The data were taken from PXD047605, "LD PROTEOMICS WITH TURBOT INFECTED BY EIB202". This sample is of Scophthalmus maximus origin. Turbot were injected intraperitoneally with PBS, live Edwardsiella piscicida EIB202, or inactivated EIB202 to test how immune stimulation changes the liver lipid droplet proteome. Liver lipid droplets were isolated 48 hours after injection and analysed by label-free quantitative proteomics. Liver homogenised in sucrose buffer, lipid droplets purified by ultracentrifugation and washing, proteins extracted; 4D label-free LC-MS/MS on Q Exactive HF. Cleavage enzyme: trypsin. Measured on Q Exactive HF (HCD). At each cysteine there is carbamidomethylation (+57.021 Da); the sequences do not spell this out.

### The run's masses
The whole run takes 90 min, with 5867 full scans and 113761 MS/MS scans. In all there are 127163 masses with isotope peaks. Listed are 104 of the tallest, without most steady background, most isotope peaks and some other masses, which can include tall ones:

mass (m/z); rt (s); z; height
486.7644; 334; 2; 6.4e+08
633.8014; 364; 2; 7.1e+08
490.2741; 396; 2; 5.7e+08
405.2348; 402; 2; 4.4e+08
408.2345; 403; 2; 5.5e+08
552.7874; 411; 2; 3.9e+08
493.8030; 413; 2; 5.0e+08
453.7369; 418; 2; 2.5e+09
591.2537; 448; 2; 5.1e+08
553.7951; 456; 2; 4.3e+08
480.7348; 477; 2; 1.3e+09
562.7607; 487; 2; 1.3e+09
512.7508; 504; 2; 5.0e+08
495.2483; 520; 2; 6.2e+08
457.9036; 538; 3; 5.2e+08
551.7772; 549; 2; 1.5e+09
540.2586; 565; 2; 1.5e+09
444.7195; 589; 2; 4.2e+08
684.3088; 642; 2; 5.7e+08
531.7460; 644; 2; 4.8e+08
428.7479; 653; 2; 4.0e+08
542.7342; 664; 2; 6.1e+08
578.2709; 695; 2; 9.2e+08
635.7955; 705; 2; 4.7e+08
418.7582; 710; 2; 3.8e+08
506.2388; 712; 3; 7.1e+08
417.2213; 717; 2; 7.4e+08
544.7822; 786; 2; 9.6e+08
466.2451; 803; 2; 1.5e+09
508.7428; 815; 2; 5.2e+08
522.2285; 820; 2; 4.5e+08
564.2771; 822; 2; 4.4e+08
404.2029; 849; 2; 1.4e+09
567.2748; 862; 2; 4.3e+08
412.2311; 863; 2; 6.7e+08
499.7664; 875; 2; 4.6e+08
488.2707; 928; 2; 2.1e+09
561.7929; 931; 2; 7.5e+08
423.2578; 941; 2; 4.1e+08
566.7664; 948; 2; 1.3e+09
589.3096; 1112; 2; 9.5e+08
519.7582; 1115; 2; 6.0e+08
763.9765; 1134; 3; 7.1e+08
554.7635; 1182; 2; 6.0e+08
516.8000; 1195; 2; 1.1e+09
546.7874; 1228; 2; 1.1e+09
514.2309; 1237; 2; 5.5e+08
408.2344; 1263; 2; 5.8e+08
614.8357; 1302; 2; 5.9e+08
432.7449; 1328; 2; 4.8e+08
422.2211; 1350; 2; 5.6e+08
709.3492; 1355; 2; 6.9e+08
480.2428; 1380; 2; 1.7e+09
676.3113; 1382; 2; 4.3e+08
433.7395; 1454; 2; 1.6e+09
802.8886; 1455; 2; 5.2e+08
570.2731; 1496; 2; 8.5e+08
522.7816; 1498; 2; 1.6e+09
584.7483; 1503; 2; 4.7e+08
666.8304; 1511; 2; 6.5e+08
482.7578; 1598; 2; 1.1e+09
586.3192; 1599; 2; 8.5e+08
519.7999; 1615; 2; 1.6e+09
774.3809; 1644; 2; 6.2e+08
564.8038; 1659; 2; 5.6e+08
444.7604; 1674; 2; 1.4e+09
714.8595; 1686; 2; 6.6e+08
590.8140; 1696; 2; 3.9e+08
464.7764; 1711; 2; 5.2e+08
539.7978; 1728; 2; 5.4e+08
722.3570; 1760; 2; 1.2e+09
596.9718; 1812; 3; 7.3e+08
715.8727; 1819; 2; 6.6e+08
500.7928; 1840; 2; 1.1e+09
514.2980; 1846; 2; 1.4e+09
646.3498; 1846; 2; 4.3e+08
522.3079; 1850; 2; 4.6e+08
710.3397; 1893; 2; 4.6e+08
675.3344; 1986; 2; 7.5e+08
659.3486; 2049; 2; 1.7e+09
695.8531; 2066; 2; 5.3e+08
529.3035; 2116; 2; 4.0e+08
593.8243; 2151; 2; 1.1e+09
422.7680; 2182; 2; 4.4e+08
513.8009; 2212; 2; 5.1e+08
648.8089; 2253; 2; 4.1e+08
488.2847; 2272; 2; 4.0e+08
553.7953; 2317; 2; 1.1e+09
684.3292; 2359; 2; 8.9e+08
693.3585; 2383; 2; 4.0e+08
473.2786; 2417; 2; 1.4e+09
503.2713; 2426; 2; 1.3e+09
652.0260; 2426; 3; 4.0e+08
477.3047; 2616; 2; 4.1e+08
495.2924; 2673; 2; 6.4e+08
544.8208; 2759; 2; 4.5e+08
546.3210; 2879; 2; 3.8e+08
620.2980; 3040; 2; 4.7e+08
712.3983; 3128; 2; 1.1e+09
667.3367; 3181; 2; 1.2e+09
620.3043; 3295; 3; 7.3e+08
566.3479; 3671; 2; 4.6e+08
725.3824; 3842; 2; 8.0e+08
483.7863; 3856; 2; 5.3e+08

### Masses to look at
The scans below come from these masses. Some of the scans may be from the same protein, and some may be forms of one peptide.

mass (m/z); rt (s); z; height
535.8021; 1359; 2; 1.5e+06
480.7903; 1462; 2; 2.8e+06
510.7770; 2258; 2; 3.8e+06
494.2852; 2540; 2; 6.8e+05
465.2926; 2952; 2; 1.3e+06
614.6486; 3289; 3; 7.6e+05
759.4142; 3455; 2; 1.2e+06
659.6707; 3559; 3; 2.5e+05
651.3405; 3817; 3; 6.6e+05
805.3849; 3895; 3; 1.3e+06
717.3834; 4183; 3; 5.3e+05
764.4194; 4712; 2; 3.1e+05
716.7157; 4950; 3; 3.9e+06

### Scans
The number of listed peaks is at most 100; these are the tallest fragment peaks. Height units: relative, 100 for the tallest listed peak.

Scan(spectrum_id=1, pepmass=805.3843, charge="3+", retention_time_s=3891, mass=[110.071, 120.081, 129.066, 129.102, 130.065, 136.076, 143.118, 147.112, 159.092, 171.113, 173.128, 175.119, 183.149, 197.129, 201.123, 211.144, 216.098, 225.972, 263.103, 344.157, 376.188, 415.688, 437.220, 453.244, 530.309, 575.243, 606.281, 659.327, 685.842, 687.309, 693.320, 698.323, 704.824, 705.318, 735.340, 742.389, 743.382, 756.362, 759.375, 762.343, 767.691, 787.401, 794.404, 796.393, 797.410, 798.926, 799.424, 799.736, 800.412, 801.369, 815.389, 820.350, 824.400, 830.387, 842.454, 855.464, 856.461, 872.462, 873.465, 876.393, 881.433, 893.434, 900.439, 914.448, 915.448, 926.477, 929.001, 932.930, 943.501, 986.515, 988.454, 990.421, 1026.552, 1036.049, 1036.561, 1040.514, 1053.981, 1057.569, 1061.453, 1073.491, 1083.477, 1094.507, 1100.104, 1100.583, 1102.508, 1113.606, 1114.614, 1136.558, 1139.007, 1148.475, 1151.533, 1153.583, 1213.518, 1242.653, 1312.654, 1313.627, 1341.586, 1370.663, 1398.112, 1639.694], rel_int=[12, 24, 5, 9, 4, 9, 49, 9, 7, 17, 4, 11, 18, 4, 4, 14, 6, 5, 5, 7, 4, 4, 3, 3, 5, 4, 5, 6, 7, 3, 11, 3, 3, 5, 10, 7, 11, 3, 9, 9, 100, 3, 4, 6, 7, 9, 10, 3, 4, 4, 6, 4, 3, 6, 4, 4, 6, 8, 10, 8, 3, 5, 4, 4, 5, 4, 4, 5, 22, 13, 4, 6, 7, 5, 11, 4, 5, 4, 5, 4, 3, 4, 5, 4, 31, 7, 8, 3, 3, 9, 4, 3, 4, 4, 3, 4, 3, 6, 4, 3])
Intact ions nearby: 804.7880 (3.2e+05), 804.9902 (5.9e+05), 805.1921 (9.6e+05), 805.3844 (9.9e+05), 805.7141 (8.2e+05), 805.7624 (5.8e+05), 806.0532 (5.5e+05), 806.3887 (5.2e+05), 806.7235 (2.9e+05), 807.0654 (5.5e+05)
Candidates, best first:
#1 IPPNQLLDDFLSACHSSGSAER: 0.99
From: Small ribosomal subunit protein mS39 (PTCD3, A0A8D3ATZ8)
Ion assignments:
ion	m/z
y1	175.119
y6	606.281
y7	693.320
y8	830.387
y8++	415.688
y9	990.421
y10	1061.453
y11	1148.475
y13++	704.824
y14++	762.343
y16++	876.393
y17++	932.930
y19++	1053.981
y20++	1102.508
y20+++	735.340
y21+++	767.691
b2	211.144
b10	1153.583
y18-NH3++	988.454
b10-NH3	1136.558
a2	183.149
internal GSA	216.098
internal DFL	376.188
internal PNQL	453.244
imm. H	110.071
imm. F	120.081

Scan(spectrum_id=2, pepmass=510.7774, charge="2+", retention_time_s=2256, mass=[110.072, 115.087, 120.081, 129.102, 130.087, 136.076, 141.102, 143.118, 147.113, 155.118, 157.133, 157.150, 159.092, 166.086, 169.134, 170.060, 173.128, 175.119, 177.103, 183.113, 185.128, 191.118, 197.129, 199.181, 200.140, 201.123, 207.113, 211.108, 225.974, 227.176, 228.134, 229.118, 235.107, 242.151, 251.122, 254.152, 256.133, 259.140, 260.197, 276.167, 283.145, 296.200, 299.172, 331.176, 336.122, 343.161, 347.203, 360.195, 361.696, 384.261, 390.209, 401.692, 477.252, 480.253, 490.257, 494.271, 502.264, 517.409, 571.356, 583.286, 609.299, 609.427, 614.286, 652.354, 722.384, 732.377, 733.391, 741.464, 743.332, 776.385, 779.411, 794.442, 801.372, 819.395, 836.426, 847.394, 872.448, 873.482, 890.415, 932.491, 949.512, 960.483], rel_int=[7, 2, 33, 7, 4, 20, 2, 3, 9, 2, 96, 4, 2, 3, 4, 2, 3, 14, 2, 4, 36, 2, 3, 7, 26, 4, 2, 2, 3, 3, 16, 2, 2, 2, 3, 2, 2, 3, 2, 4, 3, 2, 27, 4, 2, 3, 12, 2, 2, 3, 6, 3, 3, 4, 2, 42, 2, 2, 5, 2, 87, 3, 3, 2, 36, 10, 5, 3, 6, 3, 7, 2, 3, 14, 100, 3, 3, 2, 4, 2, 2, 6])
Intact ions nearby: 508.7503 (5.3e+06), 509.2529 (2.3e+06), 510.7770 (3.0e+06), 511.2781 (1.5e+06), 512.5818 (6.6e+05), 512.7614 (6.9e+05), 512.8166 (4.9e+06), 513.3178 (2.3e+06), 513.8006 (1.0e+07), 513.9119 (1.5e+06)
Candidates, best first:
#1 ALNIDFATR: 0.99
From: Cellular retinoic acid-binding protein 1 (RBP2, A0A2U9BJV3)
Ion assignments:
ion	m/z
y1	175.119
y2	276.167
y3	347.203
y4	494.271
y5	609.299
y6	722.384
y6++	361.696
y7	836.426
y8	949.512
b2	185.128
b3	299.172
y2-NH3	259.140
y7-NH3	819.395
y8-NH3	932.491
a2	157.133
prec-NH3++	502.264
internal LN-CO	200.140
internal ID-CO	201.123
internal LN	228.134
internal ID	229.118
internal NID	343.161
imm. F	120.081

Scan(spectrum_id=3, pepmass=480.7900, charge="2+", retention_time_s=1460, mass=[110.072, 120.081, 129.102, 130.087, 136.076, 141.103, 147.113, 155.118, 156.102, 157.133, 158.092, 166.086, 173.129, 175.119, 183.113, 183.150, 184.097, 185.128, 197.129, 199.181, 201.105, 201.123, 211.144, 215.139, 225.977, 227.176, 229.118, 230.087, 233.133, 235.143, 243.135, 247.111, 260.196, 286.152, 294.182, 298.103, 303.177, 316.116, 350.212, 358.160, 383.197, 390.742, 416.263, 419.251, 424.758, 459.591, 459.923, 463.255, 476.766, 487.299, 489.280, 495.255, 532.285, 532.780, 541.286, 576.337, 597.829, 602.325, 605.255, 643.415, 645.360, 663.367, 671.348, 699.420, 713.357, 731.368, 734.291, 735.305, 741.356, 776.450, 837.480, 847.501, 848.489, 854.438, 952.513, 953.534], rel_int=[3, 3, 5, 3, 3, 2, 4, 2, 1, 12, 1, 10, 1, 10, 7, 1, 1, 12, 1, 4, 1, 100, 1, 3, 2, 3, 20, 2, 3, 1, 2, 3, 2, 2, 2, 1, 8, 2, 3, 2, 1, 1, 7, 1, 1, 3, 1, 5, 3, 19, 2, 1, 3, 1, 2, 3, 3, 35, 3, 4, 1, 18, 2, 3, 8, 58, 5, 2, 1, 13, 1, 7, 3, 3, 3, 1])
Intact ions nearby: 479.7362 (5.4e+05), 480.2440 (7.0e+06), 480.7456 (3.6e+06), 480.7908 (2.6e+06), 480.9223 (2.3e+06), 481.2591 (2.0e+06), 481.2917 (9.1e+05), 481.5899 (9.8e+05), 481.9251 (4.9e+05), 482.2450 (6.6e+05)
Candidates, best first:
#1 IAISLSQTK: 0.99
From: Cellular retinoic acid-binding protein 1 (RBP2, A0A2U9BJV3)
Ion assignments:
ion	m/z
y1	147.113
y4	463.255
y5	576.337
y6	663.367
y7	776.450
b2	185.128
y1-H2O	129.102
y1-NH3	130.087
y6-H2O	645.360
a2	157.133
Likely also present: DLEDALQR [z=2] - y1 175.119, b2 229.118, y2 303.177, b3 358.160, y3 416.263, y4 487.299, y5 602.325, y6 731.368

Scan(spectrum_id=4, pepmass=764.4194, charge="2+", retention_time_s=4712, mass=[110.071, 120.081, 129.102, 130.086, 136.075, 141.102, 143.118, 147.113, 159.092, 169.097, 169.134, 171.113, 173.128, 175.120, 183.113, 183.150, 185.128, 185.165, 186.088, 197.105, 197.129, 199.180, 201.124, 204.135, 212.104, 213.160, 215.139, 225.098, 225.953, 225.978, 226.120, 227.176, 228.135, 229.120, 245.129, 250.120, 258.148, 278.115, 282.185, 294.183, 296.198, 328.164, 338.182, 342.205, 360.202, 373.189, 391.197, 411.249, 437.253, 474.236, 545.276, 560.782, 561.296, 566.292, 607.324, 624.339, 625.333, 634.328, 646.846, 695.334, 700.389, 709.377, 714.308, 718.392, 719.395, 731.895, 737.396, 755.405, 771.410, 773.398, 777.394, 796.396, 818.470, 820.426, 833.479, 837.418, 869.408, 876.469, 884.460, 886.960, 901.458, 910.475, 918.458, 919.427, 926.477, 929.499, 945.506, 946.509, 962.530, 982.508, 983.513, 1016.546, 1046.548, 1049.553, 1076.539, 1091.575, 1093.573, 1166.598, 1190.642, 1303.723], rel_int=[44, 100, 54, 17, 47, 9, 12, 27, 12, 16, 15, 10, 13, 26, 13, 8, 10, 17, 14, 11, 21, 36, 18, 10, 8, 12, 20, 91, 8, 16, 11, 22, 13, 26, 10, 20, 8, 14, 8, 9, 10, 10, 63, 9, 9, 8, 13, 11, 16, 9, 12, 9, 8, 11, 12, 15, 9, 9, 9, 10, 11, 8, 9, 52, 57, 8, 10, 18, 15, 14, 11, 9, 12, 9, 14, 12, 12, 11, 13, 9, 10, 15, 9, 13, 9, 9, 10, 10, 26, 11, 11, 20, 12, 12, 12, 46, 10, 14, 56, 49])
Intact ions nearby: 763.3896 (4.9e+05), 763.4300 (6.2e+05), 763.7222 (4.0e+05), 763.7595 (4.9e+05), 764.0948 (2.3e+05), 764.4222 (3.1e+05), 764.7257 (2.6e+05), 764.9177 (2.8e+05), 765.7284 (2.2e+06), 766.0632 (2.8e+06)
Candidates, best first:
#1 SHLVEELLSLMTR: 0.90
From: Small ribosomal subunit protein mS39 (PTCD3, A0A8D3ATZ8)
Ion assignments:
ion	m/z
y1	175.120
y5	607.324
y7	833.479
y8	962.530
y9	1091.575
y10	1190.642
y11	1303.723
b2	225.098
b3	338.182
b4	437.253
b5	566.292
b6	695.334
y8-NH3	945.506
a2	197.105
prec-H2O++	755.405
internal LVE	342.205
imm. H	110.071
y8-NH3 iso1	946.509

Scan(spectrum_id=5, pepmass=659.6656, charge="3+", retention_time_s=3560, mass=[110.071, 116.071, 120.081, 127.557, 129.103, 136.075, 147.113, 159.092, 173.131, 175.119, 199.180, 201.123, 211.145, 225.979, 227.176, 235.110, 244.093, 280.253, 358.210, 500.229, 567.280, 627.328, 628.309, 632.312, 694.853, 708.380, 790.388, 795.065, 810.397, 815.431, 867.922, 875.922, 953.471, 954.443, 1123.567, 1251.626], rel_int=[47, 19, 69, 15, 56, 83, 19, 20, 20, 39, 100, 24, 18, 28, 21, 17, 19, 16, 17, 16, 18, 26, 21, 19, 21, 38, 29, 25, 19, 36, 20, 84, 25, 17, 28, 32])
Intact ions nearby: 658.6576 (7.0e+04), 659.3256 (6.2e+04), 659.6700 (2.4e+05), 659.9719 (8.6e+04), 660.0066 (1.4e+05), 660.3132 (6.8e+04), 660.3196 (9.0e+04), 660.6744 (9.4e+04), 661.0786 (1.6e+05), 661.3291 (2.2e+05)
Candidates, best first:
#1 LLGASFHQGIYYGTFFR: 0.85
From: Small ribosomal subunit protein mS39 (PTCD3, A0A8D3ATZ8)
Ion assignments:
ion	m/z
y1	175.119
y5	627.328
y6	790.388
y7	953.471
y9	1123.567
y10	1251.626
y11++	694.853
y15++	875.922
b2	227.176
b7-H2O	708.380
a2	199.180
internal SF	235.110
internal SFHQ	500.229
imm. H	110.071
imm. F	120.081
imm. Y	136.075

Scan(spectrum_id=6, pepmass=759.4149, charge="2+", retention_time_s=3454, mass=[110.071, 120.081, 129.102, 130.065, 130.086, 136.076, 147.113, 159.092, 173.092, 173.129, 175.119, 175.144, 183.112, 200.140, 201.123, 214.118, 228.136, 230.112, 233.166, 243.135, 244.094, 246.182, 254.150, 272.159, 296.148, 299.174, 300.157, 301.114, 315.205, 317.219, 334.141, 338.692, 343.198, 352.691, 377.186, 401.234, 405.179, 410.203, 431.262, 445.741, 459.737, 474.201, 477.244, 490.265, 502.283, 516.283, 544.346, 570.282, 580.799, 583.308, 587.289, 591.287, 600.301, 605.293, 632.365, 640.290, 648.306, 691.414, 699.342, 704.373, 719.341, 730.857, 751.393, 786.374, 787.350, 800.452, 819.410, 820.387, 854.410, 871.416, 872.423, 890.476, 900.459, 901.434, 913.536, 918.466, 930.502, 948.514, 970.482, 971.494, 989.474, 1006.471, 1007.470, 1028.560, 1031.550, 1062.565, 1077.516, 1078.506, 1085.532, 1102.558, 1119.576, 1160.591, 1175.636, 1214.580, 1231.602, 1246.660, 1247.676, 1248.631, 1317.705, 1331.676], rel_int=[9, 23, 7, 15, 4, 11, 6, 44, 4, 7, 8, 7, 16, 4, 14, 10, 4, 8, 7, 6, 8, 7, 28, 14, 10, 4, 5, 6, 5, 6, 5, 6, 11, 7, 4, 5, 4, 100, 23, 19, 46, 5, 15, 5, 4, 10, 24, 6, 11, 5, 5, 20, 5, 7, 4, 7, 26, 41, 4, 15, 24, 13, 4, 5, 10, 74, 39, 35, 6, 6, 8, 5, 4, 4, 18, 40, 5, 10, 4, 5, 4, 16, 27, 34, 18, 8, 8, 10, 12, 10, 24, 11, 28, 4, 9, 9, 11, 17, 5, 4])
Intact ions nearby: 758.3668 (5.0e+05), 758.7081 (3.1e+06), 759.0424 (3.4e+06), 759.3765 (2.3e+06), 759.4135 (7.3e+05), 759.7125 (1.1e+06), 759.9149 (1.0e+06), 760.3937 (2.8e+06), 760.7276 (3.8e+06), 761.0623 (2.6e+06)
Candidates, best first:
#1 LSAAFDLPATAELAK: 0.99
From: Small ribosomal subunit protein mS39 (PTCD3, A0A8D3ATZ8)
Ion assignments:
ion	m/z
y1	147.113
y6	632.365
y8	800.452
y9	913.536
y10	1028.560
y11	1175.636
y12	1246.660
y13	1317.705
b2	201.123
b3	272.159
b4	343.198
b5	490.265
b6	605.293
y1-H2O	129.102
y1-NH3	130.086
y2-H2O	200.140
b2-H2O	183.112
b3-H2O	254.150
a2	173.129
a4	315.205
internal SAA	230.112
internal AFD	334.141
internal AAFD	405.179
internal PATAEL	583.308
imm. F	120.081

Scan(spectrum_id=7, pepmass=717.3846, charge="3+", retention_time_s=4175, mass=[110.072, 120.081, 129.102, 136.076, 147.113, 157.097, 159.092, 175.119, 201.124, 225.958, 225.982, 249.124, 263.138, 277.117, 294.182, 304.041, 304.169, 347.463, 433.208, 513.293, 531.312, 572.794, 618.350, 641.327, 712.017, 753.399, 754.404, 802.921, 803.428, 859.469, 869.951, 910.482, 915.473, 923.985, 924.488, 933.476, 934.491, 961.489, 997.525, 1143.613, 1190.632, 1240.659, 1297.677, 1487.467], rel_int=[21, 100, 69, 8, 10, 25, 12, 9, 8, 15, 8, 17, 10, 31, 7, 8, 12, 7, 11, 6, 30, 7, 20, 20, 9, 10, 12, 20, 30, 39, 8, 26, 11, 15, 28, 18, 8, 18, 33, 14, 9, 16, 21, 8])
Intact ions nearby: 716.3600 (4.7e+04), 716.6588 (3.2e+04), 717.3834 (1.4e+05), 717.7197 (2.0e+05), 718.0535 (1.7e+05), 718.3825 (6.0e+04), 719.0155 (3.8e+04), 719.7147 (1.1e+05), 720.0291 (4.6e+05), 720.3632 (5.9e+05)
Candidates, best first:
#1 GVFEIVAHGPPLEWSPSSLK: 0.99
From: Small ribosomal subunit protein mS39 (PTCD3, A0A8D3ATZ8)
Ion assignments:
ion	m/z
y1	147.113
y5	531.312
y6	618.350
y8	933.476
y10	1143.613
y11	1240.659
y12	1297.677
y14++	753.399
y15++	802.921
y16++	859.469
y17++	923.985
y18++	997.525
b2	157.097
b3	304.169
b4	433.208
b9	910.482
y5-H2O	513.293
y8-H2O	915.473
a2	129.102
internal SL	201.124
internal FE-CO	249.124
internal FE	277.117
imm. H	110.072
imm. F	120.081
imm. W	159.092
y15++ iso1	803.428
y17++ iso1	924.488

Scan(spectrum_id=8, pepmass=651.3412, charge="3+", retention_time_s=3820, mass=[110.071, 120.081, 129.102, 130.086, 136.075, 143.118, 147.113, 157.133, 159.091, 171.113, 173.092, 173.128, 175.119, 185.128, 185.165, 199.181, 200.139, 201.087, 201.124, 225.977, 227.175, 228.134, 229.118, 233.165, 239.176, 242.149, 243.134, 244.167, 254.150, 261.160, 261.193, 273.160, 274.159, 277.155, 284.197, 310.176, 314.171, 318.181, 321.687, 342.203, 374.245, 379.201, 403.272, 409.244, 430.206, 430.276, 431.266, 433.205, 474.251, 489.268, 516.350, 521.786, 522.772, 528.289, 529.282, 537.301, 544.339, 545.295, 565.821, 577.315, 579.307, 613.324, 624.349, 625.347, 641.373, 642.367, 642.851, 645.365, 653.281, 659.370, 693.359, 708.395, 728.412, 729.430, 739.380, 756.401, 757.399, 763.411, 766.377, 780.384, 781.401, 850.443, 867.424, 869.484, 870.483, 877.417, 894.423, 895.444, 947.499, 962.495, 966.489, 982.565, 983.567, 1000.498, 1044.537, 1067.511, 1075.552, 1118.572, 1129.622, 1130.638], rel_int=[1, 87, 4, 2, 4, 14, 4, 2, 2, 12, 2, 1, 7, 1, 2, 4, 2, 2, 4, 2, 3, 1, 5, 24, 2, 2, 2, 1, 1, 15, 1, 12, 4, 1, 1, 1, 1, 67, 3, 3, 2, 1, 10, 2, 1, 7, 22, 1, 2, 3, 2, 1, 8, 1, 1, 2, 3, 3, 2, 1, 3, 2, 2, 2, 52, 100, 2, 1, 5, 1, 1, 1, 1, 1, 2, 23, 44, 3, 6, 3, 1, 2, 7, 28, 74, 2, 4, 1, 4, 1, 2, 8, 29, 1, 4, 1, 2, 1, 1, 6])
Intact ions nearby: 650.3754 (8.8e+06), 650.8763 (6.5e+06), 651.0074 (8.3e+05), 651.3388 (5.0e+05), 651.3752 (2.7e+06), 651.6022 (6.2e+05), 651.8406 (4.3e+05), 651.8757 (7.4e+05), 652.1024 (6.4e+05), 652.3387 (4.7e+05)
Candidates, best first:
#1 EAVLEALASTVSSNPTAYK selected as M+1: 0.75
From: Small ribosomal subunit protein mS39 (PTCD3, A0A8D3ATZ8), if the peptide is right
Ion assignments:
ion	m/z
y1	147.113
y2	310.176
y5	579.307
y6	693.359
y7	780.384
y8	867.424
y9	966.489
b2	201.087
b6	613.324
y1-H2O	129.102
y1-NH3	130.086
b7-H2O	708.395
a2	173.092
imm. Y	136.075

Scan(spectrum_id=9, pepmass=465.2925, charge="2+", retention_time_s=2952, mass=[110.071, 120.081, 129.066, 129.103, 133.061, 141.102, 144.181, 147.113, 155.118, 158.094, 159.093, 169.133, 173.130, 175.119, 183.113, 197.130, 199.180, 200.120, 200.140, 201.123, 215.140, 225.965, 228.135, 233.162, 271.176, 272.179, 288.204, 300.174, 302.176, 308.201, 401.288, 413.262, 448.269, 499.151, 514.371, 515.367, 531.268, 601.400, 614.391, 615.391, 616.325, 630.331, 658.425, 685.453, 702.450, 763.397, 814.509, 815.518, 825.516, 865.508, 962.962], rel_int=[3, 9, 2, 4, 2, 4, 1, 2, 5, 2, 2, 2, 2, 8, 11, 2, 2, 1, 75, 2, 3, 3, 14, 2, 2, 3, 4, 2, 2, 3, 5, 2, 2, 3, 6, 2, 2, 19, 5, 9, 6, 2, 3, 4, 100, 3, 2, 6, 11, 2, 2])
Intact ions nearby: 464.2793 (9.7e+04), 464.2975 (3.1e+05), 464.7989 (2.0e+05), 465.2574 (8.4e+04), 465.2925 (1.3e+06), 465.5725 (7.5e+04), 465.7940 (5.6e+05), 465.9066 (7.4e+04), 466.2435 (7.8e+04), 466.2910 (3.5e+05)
Candidates, best first:
#1 NITSLLLR: 0.99
From: Small ribosomal subunit protein mS39 (PTCD3, A0A8D3ATZ8)
Ion assignments:
ion	m/z
y1	175.119
y2	288.204
y3	401.288
y4	514.371
y5	601.400
y6	702.450
b2	228.135
y1-NH3	158.094
y2-NH3	271.176
a2	200.140
internal SL-CO	173.130
internal SL-H2O	183.113
internal IT-H2O	197.130
internal SL	201.123
internal IT	215.140

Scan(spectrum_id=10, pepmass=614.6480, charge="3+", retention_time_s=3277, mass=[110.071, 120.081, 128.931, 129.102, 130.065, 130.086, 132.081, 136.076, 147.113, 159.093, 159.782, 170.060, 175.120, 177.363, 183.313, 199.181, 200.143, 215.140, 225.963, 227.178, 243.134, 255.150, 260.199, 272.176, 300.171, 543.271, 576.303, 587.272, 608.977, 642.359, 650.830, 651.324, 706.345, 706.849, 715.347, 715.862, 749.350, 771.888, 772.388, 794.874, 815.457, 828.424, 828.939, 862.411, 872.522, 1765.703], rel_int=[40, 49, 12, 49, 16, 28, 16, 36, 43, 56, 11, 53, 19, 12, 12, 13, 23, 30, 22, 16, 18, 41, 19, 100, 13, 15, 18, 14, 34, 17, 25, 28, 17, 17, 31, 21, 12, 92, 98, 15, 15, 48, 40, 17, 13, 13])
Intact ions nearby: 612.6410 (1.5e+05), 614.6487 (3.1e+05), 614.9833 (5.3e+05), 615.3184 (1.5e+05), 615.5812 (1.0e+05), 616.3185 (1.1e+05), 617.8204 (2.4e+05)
Candidates, best first:
#1 WILETNEKFEEYLK: 0.99
From: Cellular retinoic acid-binding protein 1 (RBP2, A0A2U9BJV3)
Ion assignments:
ion	m/z
y1	147.113
y2	260.199
y6	828.424
y8++	543.271
y10++	650.830
y11++	715.347
y12++	771.888
b2	300.171
y1-H2O	129.102
y1-NH3	130.086
y11-H2O++	706.345
a2	272.176
prec-NH3+++	608.977
internal IL-CO	199.181
internal LE-CO	215.140
internal IL	227.178
internal LE	243.134
imm. F	120.081
imm. Y	136.076
imm. W	159.093
y11-H2O++ iso1	706.849
y12++ iso1	772.388

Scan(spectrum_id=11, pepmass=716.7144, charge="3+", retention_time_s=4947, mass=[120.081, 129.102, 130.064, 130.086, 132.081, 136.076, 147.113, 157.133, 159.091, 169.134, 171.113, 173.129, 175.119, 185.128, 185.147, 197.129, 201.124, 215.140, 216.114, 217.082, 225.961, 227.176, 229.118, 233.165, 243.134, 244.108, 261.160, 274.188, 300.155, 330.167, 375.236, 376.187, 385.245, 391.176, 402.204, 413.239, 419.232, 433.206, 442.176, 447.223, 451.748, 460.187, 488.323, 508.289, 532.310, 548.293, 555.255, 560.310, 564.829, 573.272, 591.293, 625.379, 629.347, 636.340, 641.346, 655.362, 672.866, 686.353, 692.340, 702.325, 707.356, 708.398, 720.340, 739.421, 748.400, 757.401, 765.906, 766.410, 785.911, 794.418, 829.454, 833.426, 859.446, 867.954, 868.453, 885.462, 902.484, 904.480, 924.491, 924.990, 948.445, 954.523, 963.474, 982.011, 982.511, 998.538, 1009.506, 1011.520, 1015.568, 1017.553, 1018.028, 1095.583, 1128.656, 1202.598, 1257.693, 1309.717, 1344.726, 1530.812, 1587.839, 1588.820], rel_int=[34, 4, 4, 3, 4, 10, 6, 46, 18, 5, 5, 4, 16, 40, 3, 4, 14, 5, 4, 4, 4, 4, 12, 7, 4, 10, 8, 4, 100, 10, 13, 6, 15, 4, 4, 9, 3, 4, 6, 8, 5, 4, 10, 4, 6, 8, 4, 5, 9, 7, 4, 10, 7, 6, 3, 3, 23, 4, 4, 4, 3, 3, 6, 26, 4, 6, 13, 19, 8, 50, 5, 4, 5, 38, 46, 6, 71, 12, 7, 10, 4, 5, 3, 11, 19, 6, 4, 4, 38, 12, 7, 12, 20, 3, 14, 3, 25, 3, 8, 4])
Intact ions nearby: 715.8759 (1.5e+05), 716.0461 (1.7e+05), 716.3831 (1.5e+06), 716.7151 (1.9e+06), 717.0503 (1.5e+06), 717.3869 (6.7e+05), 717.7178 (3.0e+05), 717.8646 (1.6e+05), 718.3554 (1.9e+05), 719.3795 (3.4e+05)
Candidates, best first: no confident match
Several fragments fit a peptide of similar m/z: LADLFGWSELIYNHLTVR [z=3] - y1 175.119, b2 185.128, y2 274.188, b3 300.155, y3 375.236, b4 413.239, b5 560.310, y5 625.379, y6 739.421, y7 902.484, y8 1015.568, y9 1128.656, y10 1257.693, y11 1344.726, y12 1530.812

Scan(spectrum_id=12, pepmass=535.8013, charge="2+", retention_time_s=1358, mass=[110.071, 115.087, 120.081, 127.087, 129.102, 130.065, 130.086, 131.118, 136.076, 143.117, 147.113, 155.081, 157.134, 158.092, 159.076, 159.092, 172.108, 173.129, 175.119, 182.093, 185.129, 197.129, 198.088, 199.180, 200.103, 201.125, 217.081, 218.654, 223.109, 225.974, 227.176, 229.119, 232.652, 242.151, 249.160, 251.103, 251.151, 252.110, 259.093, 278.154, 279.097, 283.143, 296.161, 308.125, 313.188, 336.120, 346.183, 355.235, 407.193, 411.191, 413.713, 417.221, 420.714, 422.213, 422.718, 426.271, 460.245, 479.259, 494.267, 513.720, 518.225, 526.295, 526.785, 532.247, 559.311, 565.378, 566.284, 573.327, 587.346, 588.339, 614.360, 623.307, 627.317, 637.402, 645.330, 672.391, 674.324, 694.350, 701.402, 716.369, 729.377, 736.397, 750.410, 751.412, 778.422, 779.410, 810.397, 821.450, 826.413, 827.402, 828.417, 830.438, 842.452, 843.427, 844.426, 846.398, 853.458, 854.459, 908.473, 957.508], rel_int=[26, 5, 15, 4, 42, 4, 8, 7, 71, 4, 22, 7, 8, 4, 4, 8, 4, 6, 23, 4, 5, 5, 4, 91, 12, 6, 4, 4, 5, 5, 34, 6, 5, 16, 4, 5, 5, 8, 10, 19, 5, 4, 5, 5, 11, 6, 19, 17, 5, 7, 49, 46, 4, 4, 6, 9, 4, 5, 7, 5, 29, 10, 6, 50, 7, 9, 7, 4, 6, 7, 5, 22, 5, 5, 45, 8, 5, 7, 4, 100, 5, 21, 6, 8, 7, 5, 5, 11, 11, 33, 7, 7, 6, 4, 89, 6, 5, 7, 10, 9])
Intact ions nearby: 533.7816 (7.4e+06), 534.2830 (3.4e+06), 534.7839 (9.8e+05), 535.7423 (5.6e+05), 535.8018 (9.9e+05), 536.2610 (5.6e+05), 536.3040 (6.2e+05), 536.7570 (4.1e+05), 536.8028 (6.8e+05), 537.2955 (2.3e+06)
Candidates, best first:
#1 LLQALDAGNR: 0.99
From: Small ribosomal subunit protein mS39 (PTCD3, A0A8D3ATZ8)
Ion assignments:
ion	m/z
y1	175.119
y3	346.183
y4	417.221
y5	532.247
y6	645.330
y7	716.369
y8	844.426
y8++	422.718
y9	957.508
y9++	479.259
b2	227.176
b3	355.235
b4	426.271
y1-NH3	158.092
y6-H2O	627.317
y8-H2O	826.413
y8-NH3	827.402
y8-H2O++	413.713
a2	199.180
internal AL-CO	157.134
internal QA-CO	172.108
internal AL	185.129
internal QA	200.103
internal LD-CO	201.125
internal LD	229.119
internal LQ	242.151
internal LQA	313.188

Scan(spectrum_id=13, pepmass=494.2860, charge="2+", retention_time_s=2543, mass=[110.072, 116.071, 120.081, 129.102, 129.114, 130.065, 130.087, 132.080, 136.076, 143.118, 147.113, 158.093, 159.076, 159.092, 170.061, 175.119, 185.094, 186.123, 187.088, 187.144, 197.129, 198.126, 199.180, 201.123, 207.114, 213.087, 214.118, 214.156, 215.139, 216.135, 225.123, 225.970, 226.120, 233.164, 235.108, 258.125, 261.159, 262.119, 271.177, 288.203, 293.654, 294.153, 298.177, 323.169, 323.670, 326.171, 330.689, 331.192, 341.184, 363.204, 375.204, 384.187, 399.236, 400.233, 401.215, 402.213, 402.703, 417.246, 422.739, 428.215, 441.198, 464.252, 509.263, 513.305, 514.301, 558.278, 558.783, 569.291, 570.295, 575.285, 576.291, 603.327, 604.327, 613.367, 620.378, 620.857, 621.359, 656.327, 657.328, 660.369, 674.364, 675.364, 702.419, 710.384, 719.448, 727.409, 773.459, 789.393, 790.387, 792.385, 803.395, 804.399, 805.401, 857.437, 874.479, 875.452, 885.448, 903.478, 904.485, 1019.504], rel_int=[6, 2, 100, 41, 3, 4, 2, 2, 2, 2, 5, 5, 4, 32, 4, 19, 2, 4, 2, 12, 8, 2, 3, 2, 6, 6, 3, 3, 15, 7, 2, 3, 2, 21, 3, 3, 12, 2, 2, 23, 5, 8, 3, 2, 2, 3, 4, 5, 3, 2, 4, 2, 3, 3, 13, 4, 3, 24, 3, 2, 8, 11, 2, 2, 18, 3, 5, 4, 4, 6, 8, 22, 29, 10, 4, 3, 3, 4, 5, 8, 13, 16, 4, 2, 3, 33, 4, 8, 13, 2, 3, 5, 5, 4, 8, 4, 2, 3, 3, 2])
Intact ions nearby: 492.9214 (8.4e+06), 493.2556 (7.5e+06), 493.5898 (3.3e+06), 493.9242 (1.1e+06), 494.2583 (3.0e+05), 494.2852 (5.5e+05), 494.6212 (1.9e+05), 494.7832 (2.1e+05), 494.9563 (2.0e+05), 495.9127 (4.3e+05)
Candidates, best first:
#1 LFNVLPER: 0.99
From: Small ribosomal subunit protein mS39 (PTCD3, A0A8D3ATZ8)
Ion assignments:
ion	m/z
y1	175.119
y3	401.215
y4	514.301
y5	613.367
y6	727.409
y7	874.479
b2	261.159
b3	375.204
y1-NH3	158.093
y3-NH3	384.187
y6-NH3	710.384
a2	233.164
imm. F	120.081
imm. R	129.114

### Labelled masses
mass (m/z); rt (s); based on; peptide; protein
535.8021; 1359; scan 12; LLQALDAGNR; PTCD3
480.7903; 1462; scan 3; IAISLSQTK; RBP2
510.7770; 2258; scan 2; ALNIDFATR; RBP2
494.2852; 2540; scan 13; LFNVLPER; PTCD3
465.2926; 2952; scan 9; NITSLLLR; PTCD3
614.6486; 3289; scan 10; WILETNEKFEEYLK; RBP2
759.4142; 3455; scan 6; LSAAFDLPATAELAK; PTCD3
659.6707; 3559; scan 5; LLGASFHQGIYYGTFFR; PTCD3
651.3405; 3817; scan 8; EAVLEALASTVSSNPTAYK selected as M+1 (uncertain); PTCD3, if the peptide is right
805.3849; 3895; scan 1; IPPNQLLDDFLSACHSSGSAER; PTCD3
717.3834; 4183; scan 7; GVFEIVAHGPPLEWSPSSLK; PTCD3
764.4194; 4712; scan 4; SHLVEELLSLMTR; PTCD3
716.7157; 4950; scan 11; not assigned; -

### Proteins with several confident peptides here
- Scans 1, 4, 5, 6, 7, 9, 12 and 13: 8 peptides of Small ribosomal subunit protein mS39 (PTCD3, A0A8D3ATZ8). These scans cover residues 256-263, 455-471, 504-513, 533-545, 565-592, 612-633 and 640-654 of its 681 residues. Scan 8 may belong here too.
- Scans 2, 3 and 10: 3 peptides of Cellular retinoic acid-binding protein 1 (RBP2, A0A2U9BJV3). These scans cover residues 9-31 and 33-41 of its 135 residues.